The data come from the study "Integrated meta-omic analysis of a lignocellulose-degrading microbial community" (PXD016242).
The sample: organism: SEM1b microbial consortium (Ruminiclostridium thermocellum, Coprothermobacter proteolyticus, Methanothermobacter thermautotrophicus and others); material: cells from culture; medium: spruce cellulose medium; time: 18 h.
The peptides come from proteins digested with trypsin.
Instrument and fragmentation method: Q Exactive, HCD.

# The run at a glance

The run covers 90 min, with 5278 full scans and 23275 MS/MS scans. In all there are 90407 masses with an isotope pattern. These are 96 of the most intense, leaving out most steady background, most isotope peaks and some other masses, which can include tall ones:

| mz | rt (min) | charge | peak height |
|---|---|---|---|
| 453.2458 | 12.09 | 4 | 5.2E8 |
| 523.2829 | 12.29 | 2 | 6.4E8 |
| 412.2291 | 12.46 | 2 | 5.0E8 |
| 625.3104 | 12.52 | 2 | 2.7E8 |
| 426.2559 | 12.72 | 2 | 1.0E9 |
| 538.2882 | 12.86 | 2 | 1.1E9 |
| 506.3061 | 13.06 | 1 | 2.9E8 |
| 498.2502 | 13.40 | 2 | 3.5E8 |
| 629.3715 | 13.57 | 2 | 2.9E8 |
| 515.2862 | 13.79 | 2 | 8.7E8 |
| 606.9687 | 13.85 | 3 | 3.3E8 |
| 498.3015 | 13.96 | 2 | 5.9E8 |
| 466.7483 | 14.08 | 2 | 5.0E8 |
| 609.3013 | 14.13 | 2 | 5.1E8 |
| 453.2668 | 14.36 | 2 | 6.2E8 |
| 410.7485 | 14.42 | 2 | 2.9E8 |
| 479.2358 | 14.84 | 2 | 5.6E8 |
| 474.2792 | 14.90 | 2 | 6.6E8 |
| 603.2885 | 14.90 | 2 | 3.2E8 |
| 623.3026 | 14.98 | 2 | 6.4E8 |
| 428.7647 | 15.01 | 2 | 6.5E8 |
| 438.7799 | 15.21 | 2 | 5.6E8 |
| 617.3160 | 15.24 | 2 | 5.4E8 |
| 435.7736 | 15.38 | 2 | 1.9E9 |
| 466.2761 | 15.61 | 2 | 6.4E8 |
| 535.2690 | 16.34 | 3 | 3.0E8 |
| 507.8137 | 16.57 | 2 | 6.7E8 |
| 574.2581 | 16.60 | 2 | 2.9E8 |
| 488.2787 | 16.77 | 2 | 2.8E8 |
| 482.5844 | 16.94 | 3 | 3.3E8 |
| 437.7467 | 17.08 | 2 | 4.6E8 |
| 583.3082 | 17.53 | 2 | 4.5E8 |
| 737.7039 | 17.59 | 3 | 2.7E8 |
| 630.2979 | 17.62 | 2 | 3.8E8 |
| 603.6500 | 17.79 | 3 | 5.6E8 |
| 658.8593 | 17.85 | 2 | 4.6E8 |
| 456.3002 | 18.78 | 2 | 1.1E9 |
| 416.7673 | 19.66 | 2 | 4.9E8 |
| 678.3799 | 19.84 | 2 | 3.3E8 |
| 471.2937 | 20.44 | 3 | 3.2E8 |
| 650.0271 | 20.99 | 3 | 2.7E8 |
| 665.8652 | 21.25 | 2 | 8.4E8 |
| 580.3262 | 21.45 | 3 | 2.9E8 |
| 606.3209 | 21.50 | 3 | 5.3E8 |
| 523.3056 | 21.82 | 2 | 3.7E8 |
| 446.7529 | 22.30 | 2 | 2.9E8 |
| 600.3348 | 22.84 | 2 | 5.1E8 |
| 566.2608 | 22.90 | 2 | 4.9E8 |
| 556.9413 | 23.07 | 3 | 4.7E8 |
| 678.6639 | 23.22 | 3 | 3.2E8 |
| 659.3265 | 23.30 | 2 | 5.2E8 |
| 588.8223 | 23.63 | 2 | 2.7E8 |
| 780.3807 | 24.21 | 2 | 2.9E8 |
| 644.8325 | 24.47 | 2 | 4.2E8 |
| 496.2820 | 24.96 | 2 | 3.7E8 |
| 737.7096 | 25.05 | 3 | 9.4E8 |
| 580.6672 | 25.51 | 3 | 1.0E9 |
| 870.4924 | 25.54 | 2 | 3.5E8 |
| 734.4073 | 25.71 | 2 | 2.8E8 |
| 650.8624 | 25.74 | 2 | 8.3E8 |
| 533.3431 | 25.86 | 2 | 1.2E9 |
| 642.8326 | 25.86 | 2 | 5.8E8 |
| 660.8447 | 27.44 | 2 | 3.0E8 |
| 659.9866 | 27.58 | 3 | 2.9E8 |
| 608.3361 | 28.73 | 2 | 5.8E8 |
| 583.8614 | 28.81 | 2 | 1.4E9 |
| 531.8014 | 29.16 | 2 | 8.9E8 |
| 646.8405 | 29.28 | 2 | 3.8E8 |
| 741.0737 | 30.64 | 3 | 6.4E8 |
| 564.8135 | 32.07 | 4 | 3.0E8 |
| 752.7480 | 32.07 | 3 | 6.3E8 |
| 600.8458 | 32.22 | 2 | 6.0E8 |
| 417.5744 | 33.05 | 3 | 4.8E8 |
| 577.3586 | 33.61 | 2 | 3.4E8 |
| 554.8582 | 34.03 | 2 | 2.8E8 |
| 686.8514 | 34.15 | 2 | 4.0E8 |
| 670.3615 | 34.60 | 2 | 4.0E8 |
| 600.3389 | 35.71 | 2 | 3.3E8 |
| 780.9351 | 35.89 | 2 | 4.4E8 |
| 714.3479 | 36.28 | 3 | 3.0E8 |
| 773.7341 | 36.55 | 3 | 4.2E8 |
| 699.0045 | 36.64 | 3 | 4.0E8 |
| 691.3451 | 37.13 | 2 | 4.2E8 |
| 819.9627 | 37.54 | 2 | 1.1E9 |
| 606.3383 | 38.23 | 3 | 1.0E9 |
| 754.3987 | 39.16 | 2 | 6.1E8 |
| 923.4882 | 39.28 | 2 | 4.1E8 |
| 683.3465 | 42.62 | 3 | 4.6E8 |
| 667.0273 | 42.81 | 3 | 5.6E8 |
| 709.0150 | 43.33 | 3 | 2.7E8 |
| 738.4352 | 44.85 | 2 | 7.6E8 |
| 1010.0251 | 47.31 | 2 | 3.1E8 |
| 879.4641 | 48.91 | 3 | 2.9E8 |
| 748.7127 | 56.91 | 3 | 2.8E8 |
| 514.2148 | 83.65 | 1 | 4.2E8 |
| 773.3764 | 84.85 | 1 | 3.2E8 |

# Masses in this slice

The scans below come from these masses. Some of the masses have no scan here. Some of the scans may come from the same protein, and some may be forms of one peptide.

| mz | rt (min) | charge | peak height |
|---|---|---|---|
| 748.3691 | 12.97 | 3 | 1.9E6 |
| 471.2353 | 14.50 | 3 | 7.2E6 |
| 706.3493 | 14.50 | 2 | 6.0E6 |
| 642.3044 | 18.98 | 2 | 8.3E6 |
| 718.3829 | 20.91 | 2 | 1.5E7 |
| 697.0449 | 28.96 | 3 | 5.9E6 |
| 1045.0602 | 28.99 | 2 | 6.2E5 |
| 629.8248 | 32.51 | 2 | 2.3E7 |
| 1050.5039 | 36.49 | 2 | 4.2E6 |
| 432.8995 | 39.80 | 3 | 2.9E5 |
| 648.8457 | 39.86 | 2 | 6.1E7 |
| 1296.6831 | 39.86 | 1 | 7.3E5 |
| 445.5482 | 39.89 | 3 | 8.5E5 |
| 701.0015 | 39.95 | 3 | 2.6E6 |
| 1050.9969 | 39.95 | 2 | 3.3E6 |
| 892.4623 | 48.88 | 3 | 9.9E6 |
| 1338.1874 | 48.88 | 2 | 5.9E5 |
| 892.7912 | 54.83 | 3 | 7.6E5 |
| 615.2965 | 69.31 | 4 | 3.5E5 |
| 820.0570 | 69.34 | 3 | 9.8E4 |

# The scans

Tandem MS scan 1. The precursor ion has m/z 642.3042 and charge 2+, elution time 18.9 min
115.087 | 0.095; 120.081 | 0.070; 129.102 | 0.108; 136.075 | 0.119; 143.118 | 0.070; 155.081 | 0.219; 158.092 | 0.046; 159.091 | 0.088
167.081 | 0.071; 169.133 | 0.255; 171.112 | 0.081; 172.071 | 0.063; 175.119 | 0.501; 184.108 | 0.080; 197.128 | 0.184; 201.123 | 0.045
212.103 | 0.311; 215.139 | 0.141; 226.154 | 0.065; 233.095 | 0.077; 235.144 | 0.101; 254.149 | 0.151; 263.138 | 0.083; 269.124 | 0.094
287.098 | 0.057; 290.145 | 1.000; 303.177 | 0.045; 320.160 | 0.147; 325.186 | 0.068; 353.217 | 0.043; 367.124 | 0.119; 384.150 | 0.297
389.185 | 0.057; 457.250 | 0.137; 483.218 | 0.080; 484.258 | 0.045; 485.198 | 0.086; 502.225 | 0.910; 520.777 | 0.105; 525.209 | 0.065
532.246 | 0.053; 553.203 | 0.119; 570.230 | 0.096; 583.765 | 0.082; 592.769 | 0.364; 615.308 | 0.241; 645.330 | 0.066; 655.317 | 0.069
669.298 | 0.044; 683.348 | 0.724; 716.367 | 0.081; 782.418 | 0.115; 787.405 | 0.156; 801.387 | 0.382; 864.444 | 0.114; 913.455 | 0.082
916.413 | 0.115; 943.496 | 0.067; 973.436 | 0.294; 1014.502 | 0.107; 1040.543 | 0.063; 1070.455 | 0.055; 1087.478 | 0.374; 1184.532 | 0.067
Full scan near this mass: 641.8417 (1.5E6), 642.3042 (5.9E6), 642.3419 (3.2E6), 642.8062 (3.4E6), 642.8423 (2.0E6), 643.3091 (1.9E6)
Proposed sequence: VPNGDWIPDDR [0.99]
Protein: phosphoserine transaminase (Cthe_0295, A3DC54, Acetivibrio thermocellus)
Fragment ions: 175.119 y(1); 290.145 y(2); 502.225 y(4); 615.308 y(5); 801.387 y(6); 916.413 y(7); 973.436 y(8); 1087.478 y(9); 1184.532 y(10); 592.769 y(10)++; 197.128 b(2); 483.218 b(5); 669.298 b(6); 158.092 y(1)-NH3; 485.198 y(4)-NH3; 1070.455 y(9)-NH3; 583.765 y(10)-H2O++; 169.133 a(2); 172.071 int(NG); 184.108 int(PN-CO); 212.103 int(PN); 269.124 int(PNG); 287.098 int(NGD); 384.150 int(PNGD); 570.230 int(PNGDW); 159.091 imm. W
Further peaks fit a co-eluting peptide: IGVTMVPEGPAGR, charge 2, m/z 642.34; its peaks: 171.112 b(2); 303.177 y(3); 457.250 y(5); 683.348 y(7); 782.418 y(8); 913.455 y(9); 1014.502 y(10)

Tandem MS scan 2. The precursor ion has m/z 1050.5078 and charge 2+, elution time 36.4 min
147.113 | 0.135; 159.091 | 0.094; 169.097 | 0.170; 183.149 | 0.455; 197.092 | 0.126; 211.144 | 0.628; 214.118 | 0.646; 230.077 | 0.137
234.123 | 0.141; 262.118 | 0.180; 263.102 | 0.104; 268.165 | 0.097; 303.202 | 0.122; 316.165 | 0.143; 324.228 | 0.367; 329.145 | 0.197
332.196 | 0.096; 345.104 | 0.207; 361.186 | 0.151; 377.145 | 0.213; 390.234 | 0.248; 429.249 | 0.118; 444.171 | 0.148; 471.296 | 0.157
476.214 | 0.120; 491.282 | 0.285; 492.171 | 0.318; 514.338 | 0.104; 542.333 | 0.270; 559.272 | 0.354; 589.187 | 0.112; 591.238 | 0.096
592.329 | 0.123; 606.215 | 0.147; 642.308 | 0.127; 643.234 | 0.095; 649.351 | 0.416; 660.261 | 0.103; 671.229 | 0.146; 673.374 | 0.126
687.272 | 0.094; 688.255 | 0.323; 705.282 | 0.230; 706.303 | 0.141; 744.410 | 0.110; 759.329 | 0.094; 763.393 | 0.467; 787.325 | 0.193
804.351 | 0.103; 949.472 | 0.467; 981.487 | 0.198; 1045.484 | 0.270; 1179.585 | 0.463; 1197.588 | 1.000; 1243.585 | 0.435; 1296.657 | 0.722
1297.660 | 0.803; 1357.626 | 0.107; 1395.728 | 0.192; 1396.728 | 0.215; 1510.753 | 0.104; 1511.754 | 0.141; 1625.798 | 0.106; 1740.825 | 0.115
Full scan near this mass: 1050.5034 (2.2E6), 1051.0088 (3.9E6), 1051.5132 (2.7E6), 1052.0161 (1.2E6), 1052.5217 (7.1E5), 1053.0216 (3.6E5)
Proposed sequence: VNFDNDVVFTWNGTTSGVK [0.99]
Protein: phosphoserine transaminase (Cthe_0295, A3DC54, Acetivibrio thermocellus)
Fragment ions: 147.113 y(1); 303.202 y(3); 390.234 y(4); 491.282 y(5); 592.329 y(6); 649.351 y(7); 763.393 y(8); 949.472 y(9); 1197.588 y(11); 1296.657 y(12); 1395.728 y(13); 1510.753 y(14); 214.118 b(2); 361.186 b(3); 476.214 b(4); 705.282 b(6); 804.351 b(7); 1179.585 y(11)-H2O; 197.092 b(2)-NH3; 687.272 b(6)-H2O; 688.255 b(6)-NH3; 787.325 b(7)-NH3; 230.077 int(DN); 234.123 int(NF-CO); 262.118 int(NF); 263.102 int(FD); 329.145 int(NDV); 345.104 int(DND); 377.145 int(NFD); 444.171 int(DNDV); 492.171 int(FDND); 159.091 imm. W; 1297.660 y(12) iso1; 1396.728 y(13) iso1; 1511.754 y(14) iso1

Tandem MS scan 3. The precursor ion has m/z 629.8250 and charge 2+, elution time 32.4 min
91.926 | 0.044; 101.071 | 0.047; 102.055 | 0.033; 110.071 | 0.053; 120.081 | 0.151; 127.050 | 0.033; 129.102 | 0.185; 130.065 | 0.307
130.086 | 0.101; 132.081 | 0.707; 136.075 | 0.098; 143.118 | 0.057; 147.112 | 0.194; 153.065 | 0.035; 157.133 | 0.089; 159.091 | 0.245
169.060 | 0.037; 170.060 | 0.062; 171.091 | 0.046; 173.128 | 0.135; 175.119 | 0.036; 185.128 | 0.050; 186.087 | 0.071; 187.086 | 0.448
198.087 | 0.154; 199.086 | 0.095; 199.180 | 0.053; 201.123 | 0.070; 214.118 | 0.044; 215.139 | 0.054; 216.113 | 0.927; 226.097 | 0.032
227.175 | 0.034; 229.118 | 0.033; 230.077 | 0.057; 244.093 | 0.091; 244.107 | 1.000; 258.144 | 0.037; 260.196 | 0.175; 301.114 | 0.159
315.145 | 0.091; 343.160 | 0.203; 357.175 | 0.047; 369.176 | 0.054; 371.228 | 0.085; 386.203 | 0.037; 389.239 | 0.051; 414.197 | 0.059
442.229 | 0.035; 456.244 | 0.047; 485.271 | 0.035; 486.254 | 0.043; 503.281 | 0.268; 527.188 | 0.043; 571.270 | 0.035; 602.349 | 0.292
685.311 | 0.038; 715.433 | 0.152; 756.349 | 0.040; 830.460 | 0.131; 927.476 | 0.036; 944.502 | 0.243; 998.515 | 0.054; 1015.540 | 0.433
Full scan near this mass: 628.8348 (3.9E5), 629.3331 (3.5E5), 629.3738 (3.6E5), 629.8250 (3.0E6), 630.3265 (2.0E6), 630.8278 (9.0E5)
Proposed sequence: GWANDIVNELK [0.99]
Protein: phosphoserine transaminase (Cthe_0295, A3DC54, Acetivibrio thermocellus)
Fragment ions: 147.112 y(1); 260.196 y(2); 389.239 y(3); 503.281 y(4); 602.349 y(5); 715.433 y(6); 830.460 y(7); 944.502 y(8); 1015.540 y(9); 244.107 b(2); 315.145 b(3); 129.102 y(1)-H2O; 130.086 y(1)-NH3; 371.228 y(3)-H2O; 485.271 y(4)-H2O; 486.254 y(4)-NH3; 927.476 y(8)-NH3; 998.515 y(9)-NH3; 226.097 b(2)-H2O; 527.188 b(5)-NH3; 216.113 a(2); 186.087 int(AN); 201.123 int(DI-CO); 214.118 int(VN); 229.118 int(DI); 230.077 int(ND); 244.093 int(NE); 301.114 int(AND); 343.160 int(NDI); 357.175 int(NEL); 414.197 int(ANDI); 442.229 int(NDIV); 456.244 int(IVNE); 102.055 imm. E; 159.091 imm. W

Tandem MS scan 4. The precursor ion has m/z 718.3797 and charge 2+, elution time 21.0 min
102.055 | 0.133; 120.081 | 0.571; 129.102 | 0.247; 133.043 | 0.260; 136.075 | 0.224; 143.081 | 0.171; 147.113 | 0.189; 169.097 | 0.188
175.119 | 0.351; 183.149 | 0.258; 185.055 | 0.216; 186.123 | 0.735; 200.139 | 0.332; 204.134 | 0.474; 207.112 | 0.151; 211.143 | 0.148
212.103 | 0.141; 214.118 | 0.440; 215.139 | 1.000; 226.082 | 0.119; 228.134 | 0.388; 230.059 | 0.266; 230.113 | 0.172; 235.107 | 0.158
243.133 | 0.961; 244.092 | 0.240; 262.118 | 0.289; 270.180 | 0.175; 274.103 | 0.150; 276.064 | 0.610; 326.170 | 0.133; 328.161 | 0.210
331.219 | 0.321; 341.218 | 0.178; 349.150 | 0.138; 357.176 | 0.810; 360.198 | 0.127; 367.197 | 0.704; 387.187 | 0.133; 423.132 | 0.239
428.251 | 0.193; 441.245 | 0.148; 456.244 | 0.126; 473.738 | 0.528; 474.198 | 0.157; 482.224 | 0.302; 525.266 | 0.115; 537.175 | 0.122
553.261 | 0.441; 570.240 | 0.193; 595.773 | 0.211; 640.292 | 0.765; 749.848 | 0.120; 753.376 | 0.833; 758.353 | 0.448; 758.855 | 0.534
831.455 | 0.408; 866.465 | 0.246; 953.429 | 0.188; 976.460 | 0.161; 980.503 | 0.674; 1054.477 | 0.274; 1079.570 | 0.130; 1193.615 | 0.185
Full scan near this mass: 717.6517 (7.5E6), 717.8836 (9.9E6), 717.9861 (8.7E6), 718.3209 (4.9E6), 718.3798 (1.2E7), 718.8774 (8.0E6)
Proposed sequence: LENVNIISADYGK [0.90]
Protein: phosphoserine transaminase (Cthe_0295, A3DC54, Acetivibrio thermocellus)
Fragment ions: 147.113 y(1); 204.134 y(2); 367.197 y(3); 482.224 y(4); 553.261 y(5); 640.292 y(6); 753.376 y(7); 866.465 y(8); 980.503 y(9); 1079.570 y(10); 1193.615 y(11); 243.133 b(2); 357.176 b(3); 456.244 b(4); 129.102 y(1)-H2O; 186.123 y(2)-H2O; 215.139 a(2); 428.251 a(4); 274.103 int(SAD); 328.161 int(NVN); 341.218 int(NII); 387.187 int(ISAD); 441.245 int(NVNI); 102.055 imm. E; 136.075 imm. Y
Further peaks fit a co-eluting peptide: VGLITSYEVDGQR, charge 2, m/z 718.87; its peaks: 175.119 y(1); 270.180 b(3); 360.198 y(3); 953.429 y(8); 1054.477 y(9)

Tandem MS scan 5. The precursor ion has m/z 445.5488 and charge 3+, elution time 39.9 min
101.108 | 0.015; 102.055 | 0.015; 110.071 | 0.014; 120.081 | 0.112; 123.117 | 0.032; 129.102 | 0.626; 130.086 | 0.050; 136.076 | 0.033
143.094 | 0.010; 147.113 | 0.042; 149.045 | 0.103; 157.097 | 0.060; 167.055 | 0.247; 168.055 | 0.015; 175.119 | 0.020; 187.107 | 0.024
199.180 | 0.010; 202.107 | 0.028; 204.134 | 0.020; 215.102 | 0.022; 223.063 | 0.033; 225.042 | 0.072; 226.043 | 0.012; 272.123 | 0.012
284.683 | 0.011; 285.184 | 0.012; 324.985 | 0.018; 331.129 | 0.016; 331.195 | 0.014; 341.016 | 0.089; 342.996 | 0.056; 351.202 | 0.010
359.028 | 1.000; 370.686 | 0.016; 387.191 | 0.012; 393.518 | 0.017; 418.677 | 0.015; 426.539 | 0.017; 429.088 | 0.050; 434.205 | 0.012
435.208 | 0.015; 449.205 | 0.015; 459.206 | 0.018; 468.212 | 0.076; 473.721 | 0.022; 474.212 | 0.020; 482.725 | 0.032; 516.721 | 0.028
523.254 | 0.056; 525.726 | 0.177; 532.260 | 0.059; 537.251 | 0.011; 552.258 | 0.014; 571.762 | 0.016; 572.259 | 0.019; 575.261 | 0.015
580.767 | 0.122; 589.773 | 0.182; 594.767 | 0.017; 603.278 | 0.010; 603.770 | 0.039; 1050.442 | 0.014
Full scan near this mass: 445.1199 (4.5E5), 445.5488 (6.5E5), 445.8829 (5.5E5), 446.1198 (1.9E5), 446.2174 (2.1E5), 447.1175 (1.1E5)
Proposed sequence: GVDVLVFESFGK, carrying a calcium ion in place of two protons (+37.947 Da) at an undetermined site [0.90]
Protein: phosphoserine transaminase (Cthe_0295, A3DC54, Acetivibrio thermocellus)
Fragment ions: 147.113 y(1); 204.134 y(2); 351.202 y(3); 482.725 y(8)++; 532.260 y(9)++; 589.773 y(10)++; 393.518 y(10)+++; 426.539 y(11)+++; 157.097 b(2); 272.123 b(3); 130.086 y(1)-NH3; 187.107 y(2)-NH3; 473.721 y(8)-H2O++; 474.212 y(8)-NH3++; 523.254 y(9)-H2O++; 580.767 y(10)-H2O++; 129.102 a(2); 101.108 imm. K; 120.081 imm. F

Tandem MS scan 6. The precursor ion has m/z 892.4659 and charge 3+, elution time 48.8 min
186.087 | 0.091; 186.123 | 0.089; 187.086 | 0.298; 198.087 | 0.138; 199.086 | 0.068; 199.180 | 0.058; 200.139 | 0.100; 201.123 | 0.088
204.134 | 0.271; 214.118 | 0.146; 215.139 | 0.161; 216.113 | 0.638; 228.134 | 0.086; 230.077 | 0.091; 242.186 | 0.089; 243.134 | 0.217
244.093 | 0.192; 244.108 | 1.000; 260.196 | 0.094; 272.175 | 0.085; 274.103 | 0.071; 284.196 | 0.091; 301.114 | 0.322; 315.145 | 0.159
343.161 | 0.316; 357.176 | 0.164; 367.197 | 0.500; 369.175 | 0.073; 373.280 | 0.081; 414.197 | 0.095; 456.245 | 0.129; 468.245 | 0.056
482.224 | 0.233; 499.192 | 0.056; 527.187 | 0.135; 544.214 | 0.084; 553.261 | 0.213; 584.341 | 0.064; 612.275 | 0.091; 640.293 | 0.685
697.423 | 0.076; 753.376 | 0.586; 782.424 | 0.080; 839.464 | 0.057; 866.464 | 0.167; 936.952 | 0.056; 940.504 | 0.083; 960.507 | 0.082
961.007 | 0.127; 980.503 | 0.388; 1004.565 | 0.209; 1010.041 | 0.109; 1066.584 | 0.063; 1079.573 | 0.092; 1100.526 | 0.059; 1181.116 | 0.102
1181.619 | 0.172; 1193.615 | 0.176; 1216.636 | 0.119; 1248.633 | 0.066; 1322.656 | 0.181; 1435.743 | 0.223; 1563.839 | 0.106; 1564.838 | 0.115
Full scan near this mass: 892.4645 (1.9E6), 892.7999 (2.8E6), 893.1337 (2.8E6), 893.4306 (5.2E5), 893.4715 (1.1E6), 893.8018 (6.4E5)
Compared with scan 4, this peptide measures about 1239.63 Da heavier. The peaks in common include that scan's y(4), y(5), y(6), y(7), y(8), y(9), y(10) and y(11).
Proposed sequence: GWANDIVNELKLENVNIISADYGK [0.90]
Protein: phosphoserine transaminase (Cthe_0295, A3DC54, Acetivibrio thermocellus)
Fragment ions: 204.134 y(2); 367.197 y(3); 482.224 y(4); 553.261 y(5); 640.293 y(6); 753.376 y(7); 866.464 y(8); 980.503 y(9); 1079.573 y(10); 1193.615 y(11); 1322.656 y(12); 1435.743 y(13); 1563.839 y(14); 782.424 y(14)++; 960.507 y(17)++; 1010.041 y(18)++; 1066.584 y(19)++; 1181.116 y(21)++; 1216.636 y(22)++; 244.108 b(2); 315.145 b(3); 544.214 b(5); 186.123 y(2)-H2O; 527.187 b(5)-NH3; 216.113 a(2); 186.087 int(AN); 200.139 int(NI-CO); 201.123 int(IS); 214.118 int(VN); 215.139 int(EL-CO); 228.134 int(NI); 230.077 int(ND); 242.186 int(LK); 243.134 int(EL); 244.093 int(NE); 274.103 int(SAD); 301.114 int(AND); 343.161 int(NDI); 357.176 int(NEL); 414.197 int(ANDI); 456.245 int(IVNE); 961.007 y(17)++ iso1; 1181.619 y(21)++ iso1; 1564.838 y(14) iso1
Further peaks fit a co-eluting peptide: GILEENFFDM(+15.99)SKEDPYELELLK, charge 3, m/z 892.43; its peaks: 260.196 y(2); 284.196 b(3); 373.280 y(3); 1004.565 y(8); 1248.633 y(10)

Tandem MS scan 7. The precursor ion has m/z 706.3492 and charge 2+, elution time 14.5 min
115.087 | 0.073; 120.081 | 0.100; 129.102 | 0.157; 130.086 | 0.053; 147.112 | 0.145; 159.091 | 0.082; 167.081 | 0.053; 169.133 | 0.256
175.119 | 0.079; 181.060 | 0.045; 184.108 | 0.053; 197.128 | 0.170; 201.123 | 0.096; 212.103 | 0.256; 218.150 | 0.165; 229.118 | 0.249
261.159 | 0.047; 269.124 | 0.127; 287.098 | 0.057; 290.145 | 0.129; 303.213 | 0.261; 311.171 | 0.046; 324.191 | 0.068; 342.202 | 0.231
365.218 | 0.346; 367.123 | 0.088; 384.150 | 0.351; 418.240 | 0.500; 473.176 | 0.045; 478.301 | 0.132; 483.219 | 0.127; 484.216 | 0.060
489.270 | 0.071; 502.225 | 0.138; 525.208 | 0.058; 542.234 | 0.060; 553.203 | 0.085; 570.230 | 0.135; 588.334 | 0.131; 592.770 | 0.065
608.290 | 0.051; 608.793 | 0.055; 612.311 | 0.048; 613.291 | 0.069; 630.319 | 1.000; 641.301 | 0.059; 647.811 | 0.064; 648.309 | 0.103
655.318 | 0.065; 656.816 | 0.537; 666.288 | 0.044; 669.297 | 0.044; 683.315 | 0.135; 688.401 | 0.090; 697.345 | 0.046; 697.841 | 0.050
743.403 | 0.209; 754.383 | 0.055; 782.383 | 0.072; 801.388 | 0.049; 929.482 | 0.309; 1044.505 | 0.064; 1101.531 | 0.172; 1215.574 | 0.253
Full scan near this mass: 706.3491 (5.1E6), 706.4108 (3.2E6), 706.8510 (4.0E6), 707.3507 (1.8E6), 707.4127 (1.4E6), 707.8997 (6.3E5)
Relative to scan 1, the neutral mass is about 128.09 Da heavier. The peaks in common include scan 1's b(2), b(5) and b(6). Moved by the same mass: that scan's y(1) to 303.213 (y(2) here), y(2) to 418.240 (y(3) here), y(4) to 630.319 (y(5) here), y(5) to 743.403 (y(6) here), y(6) to 929.482 (y(7) here).
Proposed sequence: VPNGDWIPDDRK [0.99]
Protein: phosphoserine transaminase (Cthe_0295, A3DC54, Acetivibrio thermocellus)
Fragment ions: 147.112 y(1); 303.213 y(2); 418.240 y(3); 630.319 y(5); 743.403 y(6); 929.482 y(7); 1044.505 y(8); 1101.531 y(9); 1215.574 y(10); 608.290 y(10)++; 656.816 y(11)++; 197.128 b(2); 311.171 b(3); 483.219 b(5); 669.297 b(6); 782.383 b(7); 129.102 y(1)-H2O; 130.086 y(1)-NH3; 612.311 y(5)-H2O; 613.291 y(5)-NH3; 647.811 y(11)-H2O++; 648.309 y(11)-NH3++; 169.133 a(2); 641.301 a(6); 754.383 a(7); 697.345 precursor-H2O++; 697.841 precursor-NH3++; 184.108 int(PN-CO); 212.103 int(PN); 269.124 int(PNG); 287.098 int(NGD); 384.150 int(PNGD); 473.176 int(NGDW); 484.216 int(PDDR); 570.230 int(PNGDW); 683.315 int(PNGDWI); 159.091 imm. W; 608.793 y(10)++ iso1

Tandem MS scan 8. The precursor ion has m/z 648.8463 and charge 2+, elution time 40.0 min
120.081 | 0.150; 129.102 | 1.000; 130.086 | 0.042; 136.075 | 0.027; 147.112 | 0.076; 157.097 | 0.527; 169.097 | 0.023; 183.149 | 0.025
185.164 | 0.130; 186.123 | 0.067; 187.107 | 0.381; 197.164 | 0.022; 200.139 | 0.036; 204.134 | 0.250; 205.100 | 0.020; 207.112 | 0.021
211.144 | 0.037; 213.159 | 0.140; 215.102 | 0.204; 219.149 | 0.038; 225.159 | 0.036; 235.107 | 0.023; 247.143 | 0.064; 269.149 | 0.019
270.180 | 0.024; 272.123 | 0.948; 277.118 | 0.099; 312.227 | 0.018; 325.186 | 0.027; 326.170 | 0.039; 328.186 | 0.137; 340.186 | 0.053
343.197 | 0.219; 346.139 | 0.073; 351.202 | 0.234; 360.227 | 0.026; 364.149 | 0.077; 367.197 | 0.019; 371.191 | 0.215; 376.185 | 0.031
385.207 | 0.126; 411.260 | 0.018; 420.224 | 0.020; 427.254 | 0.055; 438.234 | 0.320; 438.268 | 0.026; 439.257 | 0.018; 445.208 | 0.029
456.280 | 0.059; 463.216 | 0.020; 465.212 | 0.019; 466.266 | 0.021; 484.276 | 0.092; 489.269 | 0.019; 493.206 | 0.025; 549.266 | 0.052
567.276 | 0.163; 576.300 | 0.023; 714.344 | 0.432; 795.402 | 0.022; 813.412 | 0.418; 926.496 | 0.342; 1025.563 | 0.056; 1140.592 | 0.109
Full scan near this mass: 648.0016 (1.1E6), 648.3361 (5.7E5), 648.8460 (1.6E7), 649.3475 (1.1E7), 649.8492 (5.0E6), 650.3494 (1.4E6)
Compared with scan 5, this peptide measures about 37.95 Da lighter. Recurring here: scan 5's b(2), b(3), y(1), y(2) and y(3).
Proposed sequence: GVDVLVFESFGK [0.99]
Protein: phosphoserine transaminase (Cthe_0295, A3DC54, Acetivibrio thermocellus)
Fragment ions: 147.112 y(1); 204.134 y(2); 351.202 y(3); 438.234 y(4); 567.276 y(5); 714.344 y(6); 813.412 y(7); 926.496 y(8); 1025.563 y(9); 1140.592 y(10); 157.097 b(2); 272.123 b(3); 371.191 b(4); 484.276 b(5); 130.086 y(1)-NH3; 186.123 y(2)-H2O; 187.107 y(2)-NH3; 420.224 y(4)-H2O; 549.266 y(5)-H2O; 795.402 y(7)-H2O; 466.266 b(5)-H2O; 129.102 a(2); 343.197 a(4); 456.280 a(5); 185.164 int(VL-CO); 207.112 int(SF-CO); 213.159 int(VL); 215.102 int(VD); 219.149 int(VF-CO); 235.107 int(SF); 247.143 int(VF); 277.118 int(FE); 312.227 int(VLV); 328.186 int(DVL); 346.139 int(FES-H2O); 360.227 int(LVF); 364.149 int(FES); 376.185 int(VFE); 427.254 int(VDVL); 463.216 int(VFES); 489.269 int(LVFE); 120.081 imm. F

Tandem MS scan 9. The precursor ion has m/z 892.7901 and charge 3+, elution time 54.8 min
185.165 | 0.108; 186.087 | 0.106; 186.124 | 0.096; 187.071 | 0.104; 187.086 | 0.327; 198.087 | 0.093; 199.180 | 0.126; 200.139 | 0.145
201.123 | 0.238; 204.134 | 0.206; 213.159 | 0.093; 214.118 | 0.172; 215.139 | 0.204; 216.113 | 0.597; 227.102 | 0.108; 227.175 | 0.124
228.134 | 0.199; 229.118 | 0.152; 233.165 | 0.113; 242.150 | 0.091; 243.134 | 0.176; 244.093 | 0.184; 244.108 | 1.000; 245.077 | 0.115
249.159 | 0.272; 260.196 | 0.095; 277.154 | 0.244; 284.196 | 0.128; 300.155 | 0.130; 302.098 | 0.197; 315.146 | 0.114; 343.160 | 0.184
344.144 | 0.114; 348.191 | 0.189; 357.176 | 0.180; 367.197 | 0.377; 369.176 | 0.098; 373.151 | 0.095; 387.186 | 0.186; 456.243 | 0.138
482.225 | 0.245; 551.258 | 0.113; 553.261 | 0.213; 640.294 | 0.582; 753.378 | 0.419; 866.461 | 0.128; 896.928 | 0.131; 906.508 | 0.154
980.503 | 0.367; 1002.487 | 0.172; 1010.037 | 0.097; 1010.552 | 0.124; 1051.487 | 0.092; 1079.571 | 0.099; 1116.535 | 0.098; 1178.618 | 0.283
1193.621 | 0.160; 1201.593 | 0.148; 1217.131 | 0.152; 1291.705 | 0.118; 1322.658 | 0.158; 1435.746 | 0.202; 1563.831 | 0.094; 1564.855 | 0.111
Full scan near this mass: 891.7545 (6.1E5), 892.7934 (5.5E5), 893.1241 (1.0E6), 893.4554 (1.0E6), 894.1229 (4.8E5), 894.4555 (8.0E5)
Against scan 6, this peptide measures about 0.97 Da heavier. Recurring here: scan 6's y(8), y(9), y(10), y(11), y(12), y(13), y(14) and y(18)++. Shifted by that mass, divided by the ion's charge: that scan's y(22)++ to 1217.131.
Proposed sequence: GWAN(+0.98)DIVNELKLENVNIISADYGK [0.90]
Protein: phosphoserine transaminase (Cthe_0295, A3DC54, Acetivibrio thermocellus)
Fragment ions: 204.134 y(2); 367.197 y(3); 482.225 y(4); 553.261 y(5); 640.294 y(6); 753.378 y(7); 866.461 y(8); 980.503 y(9); 1079.571 y(10); 1193.621 y(11); 1322.658 y(12); 1435.746 y(13); 1563.831 y(14); 1010.037 y(18)++; 1217.131 y(22)++; 244.108 b(2); 315.146 b(3); 186.124 y(2)-H2O; 216.113 a(2); 185.165 int(IV-CO); 187.071 int(AN(+0.98)); 199.180 int(II-CO); 200.139 int(NI-CO); 201.123 int(IS); 213.159 int(IV); 214.118 int(VN); 215.139 int(EL-CO); 227.175 int(II); 228.134 int(NI); 229.118 int(DI); 243.134 int(EL); 244.093 int(NE); 302.098 int(AN(+0.98)D); 343.160 int(VNE); 344.144 int(N(+0.98)DI); 357.176 int(NEL); 373.151 int(WAN(+0.98)); 387.186 int(ISAD); 456.243 int(IVNE)

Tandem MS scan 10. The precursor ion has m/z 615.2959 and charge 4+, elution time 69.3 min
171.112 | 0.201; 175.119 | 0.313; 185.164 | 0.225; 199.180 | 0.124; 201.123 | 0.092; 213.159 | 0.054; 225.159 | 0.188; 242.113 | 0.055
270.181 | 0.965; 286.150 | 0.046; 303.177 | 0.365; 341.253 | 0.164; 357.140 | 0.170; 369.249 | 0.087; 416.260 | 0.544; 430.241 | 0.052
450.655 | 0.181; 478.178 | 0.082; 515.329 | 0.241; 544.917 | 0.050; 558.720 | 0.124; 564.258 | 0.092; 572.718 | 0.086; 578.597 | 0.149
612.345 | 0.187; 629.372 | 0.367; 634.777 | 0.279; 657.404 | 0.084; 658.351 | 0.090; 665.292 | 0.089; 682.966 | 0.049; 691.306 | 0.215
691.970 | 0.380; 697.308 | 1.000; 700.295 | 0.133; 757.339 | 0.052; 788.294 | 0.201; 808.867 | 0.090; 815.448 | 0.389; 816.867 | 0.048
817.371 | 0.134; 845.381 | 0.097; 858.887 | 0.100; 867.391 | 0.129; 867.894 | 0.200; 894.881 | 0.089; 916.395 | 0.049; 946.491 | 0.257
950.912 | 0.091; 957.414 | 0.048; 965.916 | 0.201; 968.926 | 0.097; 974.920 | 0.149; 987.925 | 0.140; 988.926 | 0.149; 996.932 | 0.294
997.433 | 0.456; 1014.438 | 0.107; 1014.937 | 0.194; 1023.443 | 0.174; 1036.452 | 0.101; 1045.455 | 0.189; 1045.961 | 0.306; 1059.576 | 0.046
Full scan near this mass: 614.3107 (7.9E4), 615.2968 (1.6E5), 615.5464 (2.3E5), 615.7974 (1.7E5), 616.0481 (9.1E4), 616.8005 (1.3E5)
Proposed sequence: VGIVPGSDTGAFEMLMWNVLGAR and a calcium ion in place of two protons (+37.947 Da), position not fixed by the fragments [0.90]
Protein: phosphoserine transaminase (Cthe_0295, A3DC54, Acetivibrio thermocellus)
Fragment ions: 175.119 y(1); 303.177 y(3); 416.260 y(4); 515.329 y(5); 629.372 y(6); 815.448 y(7); 946.491 y(8); 1059.576 y(9); 816.867 y(14)++; 867.391 y(15)++; 996.932 y(18)++; 1045.455 y(19)++; 270.181 b(3); 369.249 b(4); 286.150 y(3)-NH3; 612.345 y(6)-NH3; 858.887 y(15)-NH3++; 916.395 y(16)-NH3++; 987.925 y(18)-H2O++; 1036.452 y(19)-H2O++; 341.253 a(4); 171.112 int(GI); 185.164 int(IV-CO); 213.159 int(IV); 242.113 int(PGS); 357.140 int(PGSD); 867.894 y(15)++ iso1; 997.433 y(18)++ iso1; 1045.961 y(19)++ iso1

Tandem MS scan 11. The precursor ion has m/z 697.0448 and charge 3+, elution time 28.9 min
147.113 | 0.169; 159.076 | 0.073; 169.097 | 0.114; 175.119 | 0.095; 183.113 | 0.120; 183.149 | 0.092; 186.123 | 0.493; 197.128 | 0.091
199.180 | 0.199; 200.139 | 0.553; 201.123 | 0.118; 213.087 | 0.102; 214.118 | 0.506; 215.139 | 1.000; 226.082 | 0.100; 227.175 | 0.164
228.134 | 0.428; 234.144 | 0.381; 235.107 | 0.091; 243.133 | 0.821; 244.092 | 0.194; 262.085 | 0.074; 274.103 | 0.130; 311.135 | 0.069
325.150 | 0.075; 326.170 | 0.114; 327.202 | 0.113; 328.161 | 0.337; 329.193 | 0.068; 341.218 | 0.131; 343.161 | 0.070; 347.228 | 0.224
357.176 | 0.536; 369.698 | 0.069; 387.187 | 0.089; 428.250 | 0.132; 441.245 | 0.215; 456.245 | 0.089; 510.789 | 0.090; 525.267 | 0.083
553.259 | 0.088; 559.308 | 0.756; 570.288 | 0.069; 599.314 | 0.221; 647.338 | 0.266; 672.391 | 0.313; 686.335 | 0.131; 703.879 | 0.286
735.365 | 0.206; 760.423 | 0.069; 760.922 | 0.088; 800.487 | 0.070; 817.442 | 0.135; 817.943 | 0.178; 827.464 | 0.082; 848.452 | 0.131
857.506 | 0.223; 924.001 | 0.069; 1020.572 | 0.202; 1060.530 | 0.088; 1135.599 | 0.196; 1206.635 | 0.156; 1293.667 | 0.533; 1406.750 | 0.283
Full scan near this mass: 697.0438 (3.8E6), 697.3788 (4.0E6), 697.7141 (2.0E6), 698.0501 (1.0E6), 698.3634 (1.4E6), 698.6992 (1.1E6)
Relative to scan 4, this peptide measures about 653.37 Da heavier. Recurring here: that scan's b(2), b(3), b(4) and y(1). Moved by the same mass: that scan's y(2) to 857.506 (y(8) here), y(3) to 1020.572 (y(9) here), y(4) to 1135.599 (y(10) here), y(5) to 1206.635 (y(11) here), y(6) to 1293.667 (y(12) here).
Proposed sequence: LENVNIISADYGKLPDISK [0.99]
Protein: phosphoserine transaminase (Cthe_0295, A3DC54, Acetivibrio thermocellus)
Fragment ions: 147.113 y(1); 234.144 y(2); 347.228 y(3); 559.308 y(5); 672.391 y(6); 800.487 y(7); 857.506 y(8); 1020.572 y(9); 510.789 y(9)++; 1135.599 y(10); 1206.635 y(11); 1293.667 y(12); 647.338 y(12)++; 1406.750 y(13); 703.879 y(13)++; 760.423 y(14)++; 817.442 y(15)++; 924.001 y(17)++; 243.133 b(2); 357.176 b(3); 456.245 b(4); 570.288 b(5); 553.259 b(5)-NH3; 215.139 a(2); 428.250 a(4); 159.076 int(SA); 183.113 int(IS-H2O); 186.123 int(GK); 199.180 int(II-CO); 200.139 int(NI-CO); 201.123 int(IS); 213.087 int(PD); 214.118 int(NV); 226.082 int(EN-H2O); 227.175 int(II); 228.134 int(NI); 244.092 int(EN); 274.103 int(SAD); 325.150 int(ENV-H2O); 326.170 int(LPD); 327.202 int(VNI); 328.161 int(NVN); 341.218 int(NII); 343.161 int(ENV); 387.187 int(ISAD); 441.245 int(NVNI); 760.922 y(14)++ iso1; 817.943 y(15)++ iso1

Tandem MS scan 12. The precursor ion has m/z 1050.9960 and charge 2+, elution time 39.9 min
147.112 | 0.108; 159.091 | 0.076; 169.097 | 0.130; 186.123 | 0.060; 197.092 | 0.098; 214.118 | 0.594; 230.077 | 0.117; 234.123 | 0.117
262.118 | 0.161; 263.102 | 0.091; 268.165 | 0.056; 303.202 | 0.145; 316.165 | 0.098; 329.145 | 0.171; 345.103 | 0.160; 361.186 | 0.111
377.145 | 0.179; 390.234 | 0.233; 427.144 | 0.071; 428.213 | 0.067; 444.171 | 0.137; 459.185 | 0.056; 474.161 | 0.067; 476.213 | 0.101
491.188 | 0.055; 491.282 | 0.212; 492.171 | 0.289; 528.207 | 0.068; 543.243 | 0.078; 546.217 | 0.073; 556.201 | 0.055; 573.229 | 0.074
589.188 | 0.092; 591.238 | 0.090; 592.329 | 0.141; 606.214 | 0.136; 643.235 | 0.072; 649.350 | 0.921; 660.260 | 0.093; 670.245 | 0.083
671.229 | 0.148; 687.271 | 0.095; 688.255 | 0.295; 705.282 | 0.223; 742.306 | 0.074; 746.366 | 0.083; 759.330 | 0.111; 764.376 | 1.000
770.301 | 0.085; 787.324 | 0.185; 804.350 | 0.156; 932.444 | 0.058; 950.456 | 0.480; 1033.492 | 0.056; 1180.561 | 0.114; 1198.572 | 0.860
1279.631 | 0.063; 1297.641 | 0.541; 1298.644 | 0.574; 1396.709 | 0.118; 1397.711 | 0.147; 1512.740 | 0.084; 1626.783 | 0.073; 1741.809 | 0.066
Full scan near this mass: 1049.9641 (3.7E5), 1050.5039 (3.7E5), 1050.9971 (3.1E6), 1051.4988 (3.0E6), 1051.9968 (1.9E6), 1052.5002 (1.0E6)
Compared with scan 2, the neutral mass is about 0.98 Da heavier. The peaks in common include scan 2's b(6), b(7), y(1), y(3), y(4), y(5), y(6) and y(7). Shifted by that mass: that scan's y(8) to 764.376, y(9) to 950.456, y(11) to 1198.572, y(12) to 1297.641, y(13) to 1396.709.
Proposed sequence: VNFDNDVVFTWN(+0.98)GTTSGVK [0.98]
Protein: phosphoserine transaminase (Cthe_0295, A3DC54, Acetivibrio thermocellus)
Fragment ions: 147.112 y(1); 303.202 y(3); 390.234 y(4); 491.282 y(5); 592.329 y(6); 649.350 y(7); 764.376 y(8); 950.456 y(9); 1198.572 y(11); 1297.641 y(12); 1396.709 y(13); 214.118 b(2); 361.186 b(3); 476.213 b(4); 705.282 b(6); 804.350 b(7); 746.366 y(8)-H2O; 932.444 y(9)-H2O; 1033.492 y(10)-H2O; 1180.561 y(11)-H2O; 1279.631 y(12)-H2O; 197.092 b(2)-NH3; 459.185 b(4)-NH3; 573.229 b(5)-NH3; 687.271 b(6)-H2O; 688.255 b(6)-NH3; 787.324 b(7)-NH3; 186.123 a(2); 230.077 int(DN); 234.123 int(NF-CO); 262.118 int(NF); 263.102 int(FD); 329.145 int(NDV); 345.103 int(DND); 377.145 int(NFD); 428.213 int(NDVV); 444.171 int(DNDV); 491.188 int(NFDN); 492.171 int(FDND); 159.091 imm. W; 1298.644 y(12) iso1; 1397.711 y(13) iso1

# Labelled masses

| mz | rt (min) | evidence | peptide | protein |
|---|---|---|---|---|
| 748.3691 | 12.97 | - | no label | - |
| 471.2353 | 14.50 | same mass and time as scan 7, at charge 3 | VPNGDWIPDDRK | phosphoserine transaminase (A3DC54) |
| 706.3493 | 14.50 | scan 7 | VPNGDWIPDDRK | phosphoserine transaminase (A3DC54) |
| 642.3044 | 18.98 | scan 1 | VPNGDWIPDDR | phosphoserine transaminase (A3DC54) |
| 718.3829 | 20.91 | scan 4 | LENVNIISADYGK | phosphoserine transaminase (A3DC54) |
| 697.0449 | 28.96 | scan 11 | LENVNIISADYGKLPDISK | phosphoserine transaminase (A3DC54) |
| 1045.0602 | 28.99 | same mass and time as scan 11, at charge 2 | LENVNIISADYGKLPDISK | phosphoserine transaminase (A3DC54) |
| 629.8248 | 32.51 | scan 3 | GWANDIVNELK | phosphoserine transaminase (A3DC54) |
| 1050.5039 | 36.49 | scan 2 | VNFDNDVVFTWNGTTSGVK | phosphoserine transaminase (A3DC54) |
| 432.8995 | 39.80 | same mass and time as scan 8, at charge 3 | GVDVLVFESFGK | phosphoserine transaminase (A3DC54) |
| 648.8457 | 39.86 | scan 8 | GVDVLVFESFGK | phosphoserine transaminase (A3DC54) |
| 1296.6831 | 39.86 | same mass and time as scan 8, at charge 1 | GVDVLVFESFGK | phosphoserine transaminase (A3DC54) |
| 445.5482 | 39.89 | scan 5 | GVDVLVFESFGK with a calcium ion in place of two protons (+37.947 Da) (unlocalised) | phosphoserine transaminase (A3DC54) |
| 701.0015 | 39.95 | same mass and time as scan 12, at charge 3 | VNFDNDVVFTWN(+0.98)GTTSGVK | phosphoserine transaminase (A3DC54) |
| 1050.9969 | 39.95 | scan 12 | VNFDNDVVFTWN(+0.98)GTTSGVK | phosphoserine transaminase (A3DC54) |
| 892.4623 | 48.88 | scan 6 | GWANDIVNELKLENVNIISADYGK | phosphoserine transaminase (A3DC54) |
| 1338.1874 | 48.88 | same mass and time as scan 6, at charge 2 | GWANDIVNELKLENVNIISADYGK | phosphoserine transaminase (A3DC54) |
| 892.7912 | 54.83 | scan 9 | GWAN(+0.98)DIVNELKLENVNIISADYGK | phosphoserine transaminase (A3DC54) |
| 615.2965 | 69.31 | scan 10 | VGIVPGSDTGAFEMLMWNVLGAR with a calcium ion in place of two protons (+37.947 Da); the site is not settled | phosphoserine transaminase (A3DC54) |
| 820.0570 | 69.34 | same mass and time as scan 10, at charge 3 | VGIVPGSDTGAFEMLMWNVLGAR + a calcium ion in place of two protons (+37.947 Da) (site open) | phosphoserine transaminase (A3DC54) |

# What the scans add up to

- Scans 1, 2, 3, 4, 5, 6, 7, 8, 9, 10, 11 and 12: 9 peptides of phosphoserine transaminase (Cthe_0295, A3DC54, Acetivibrio thermocellus). These scans cover residues 65-160 of its 372 residues.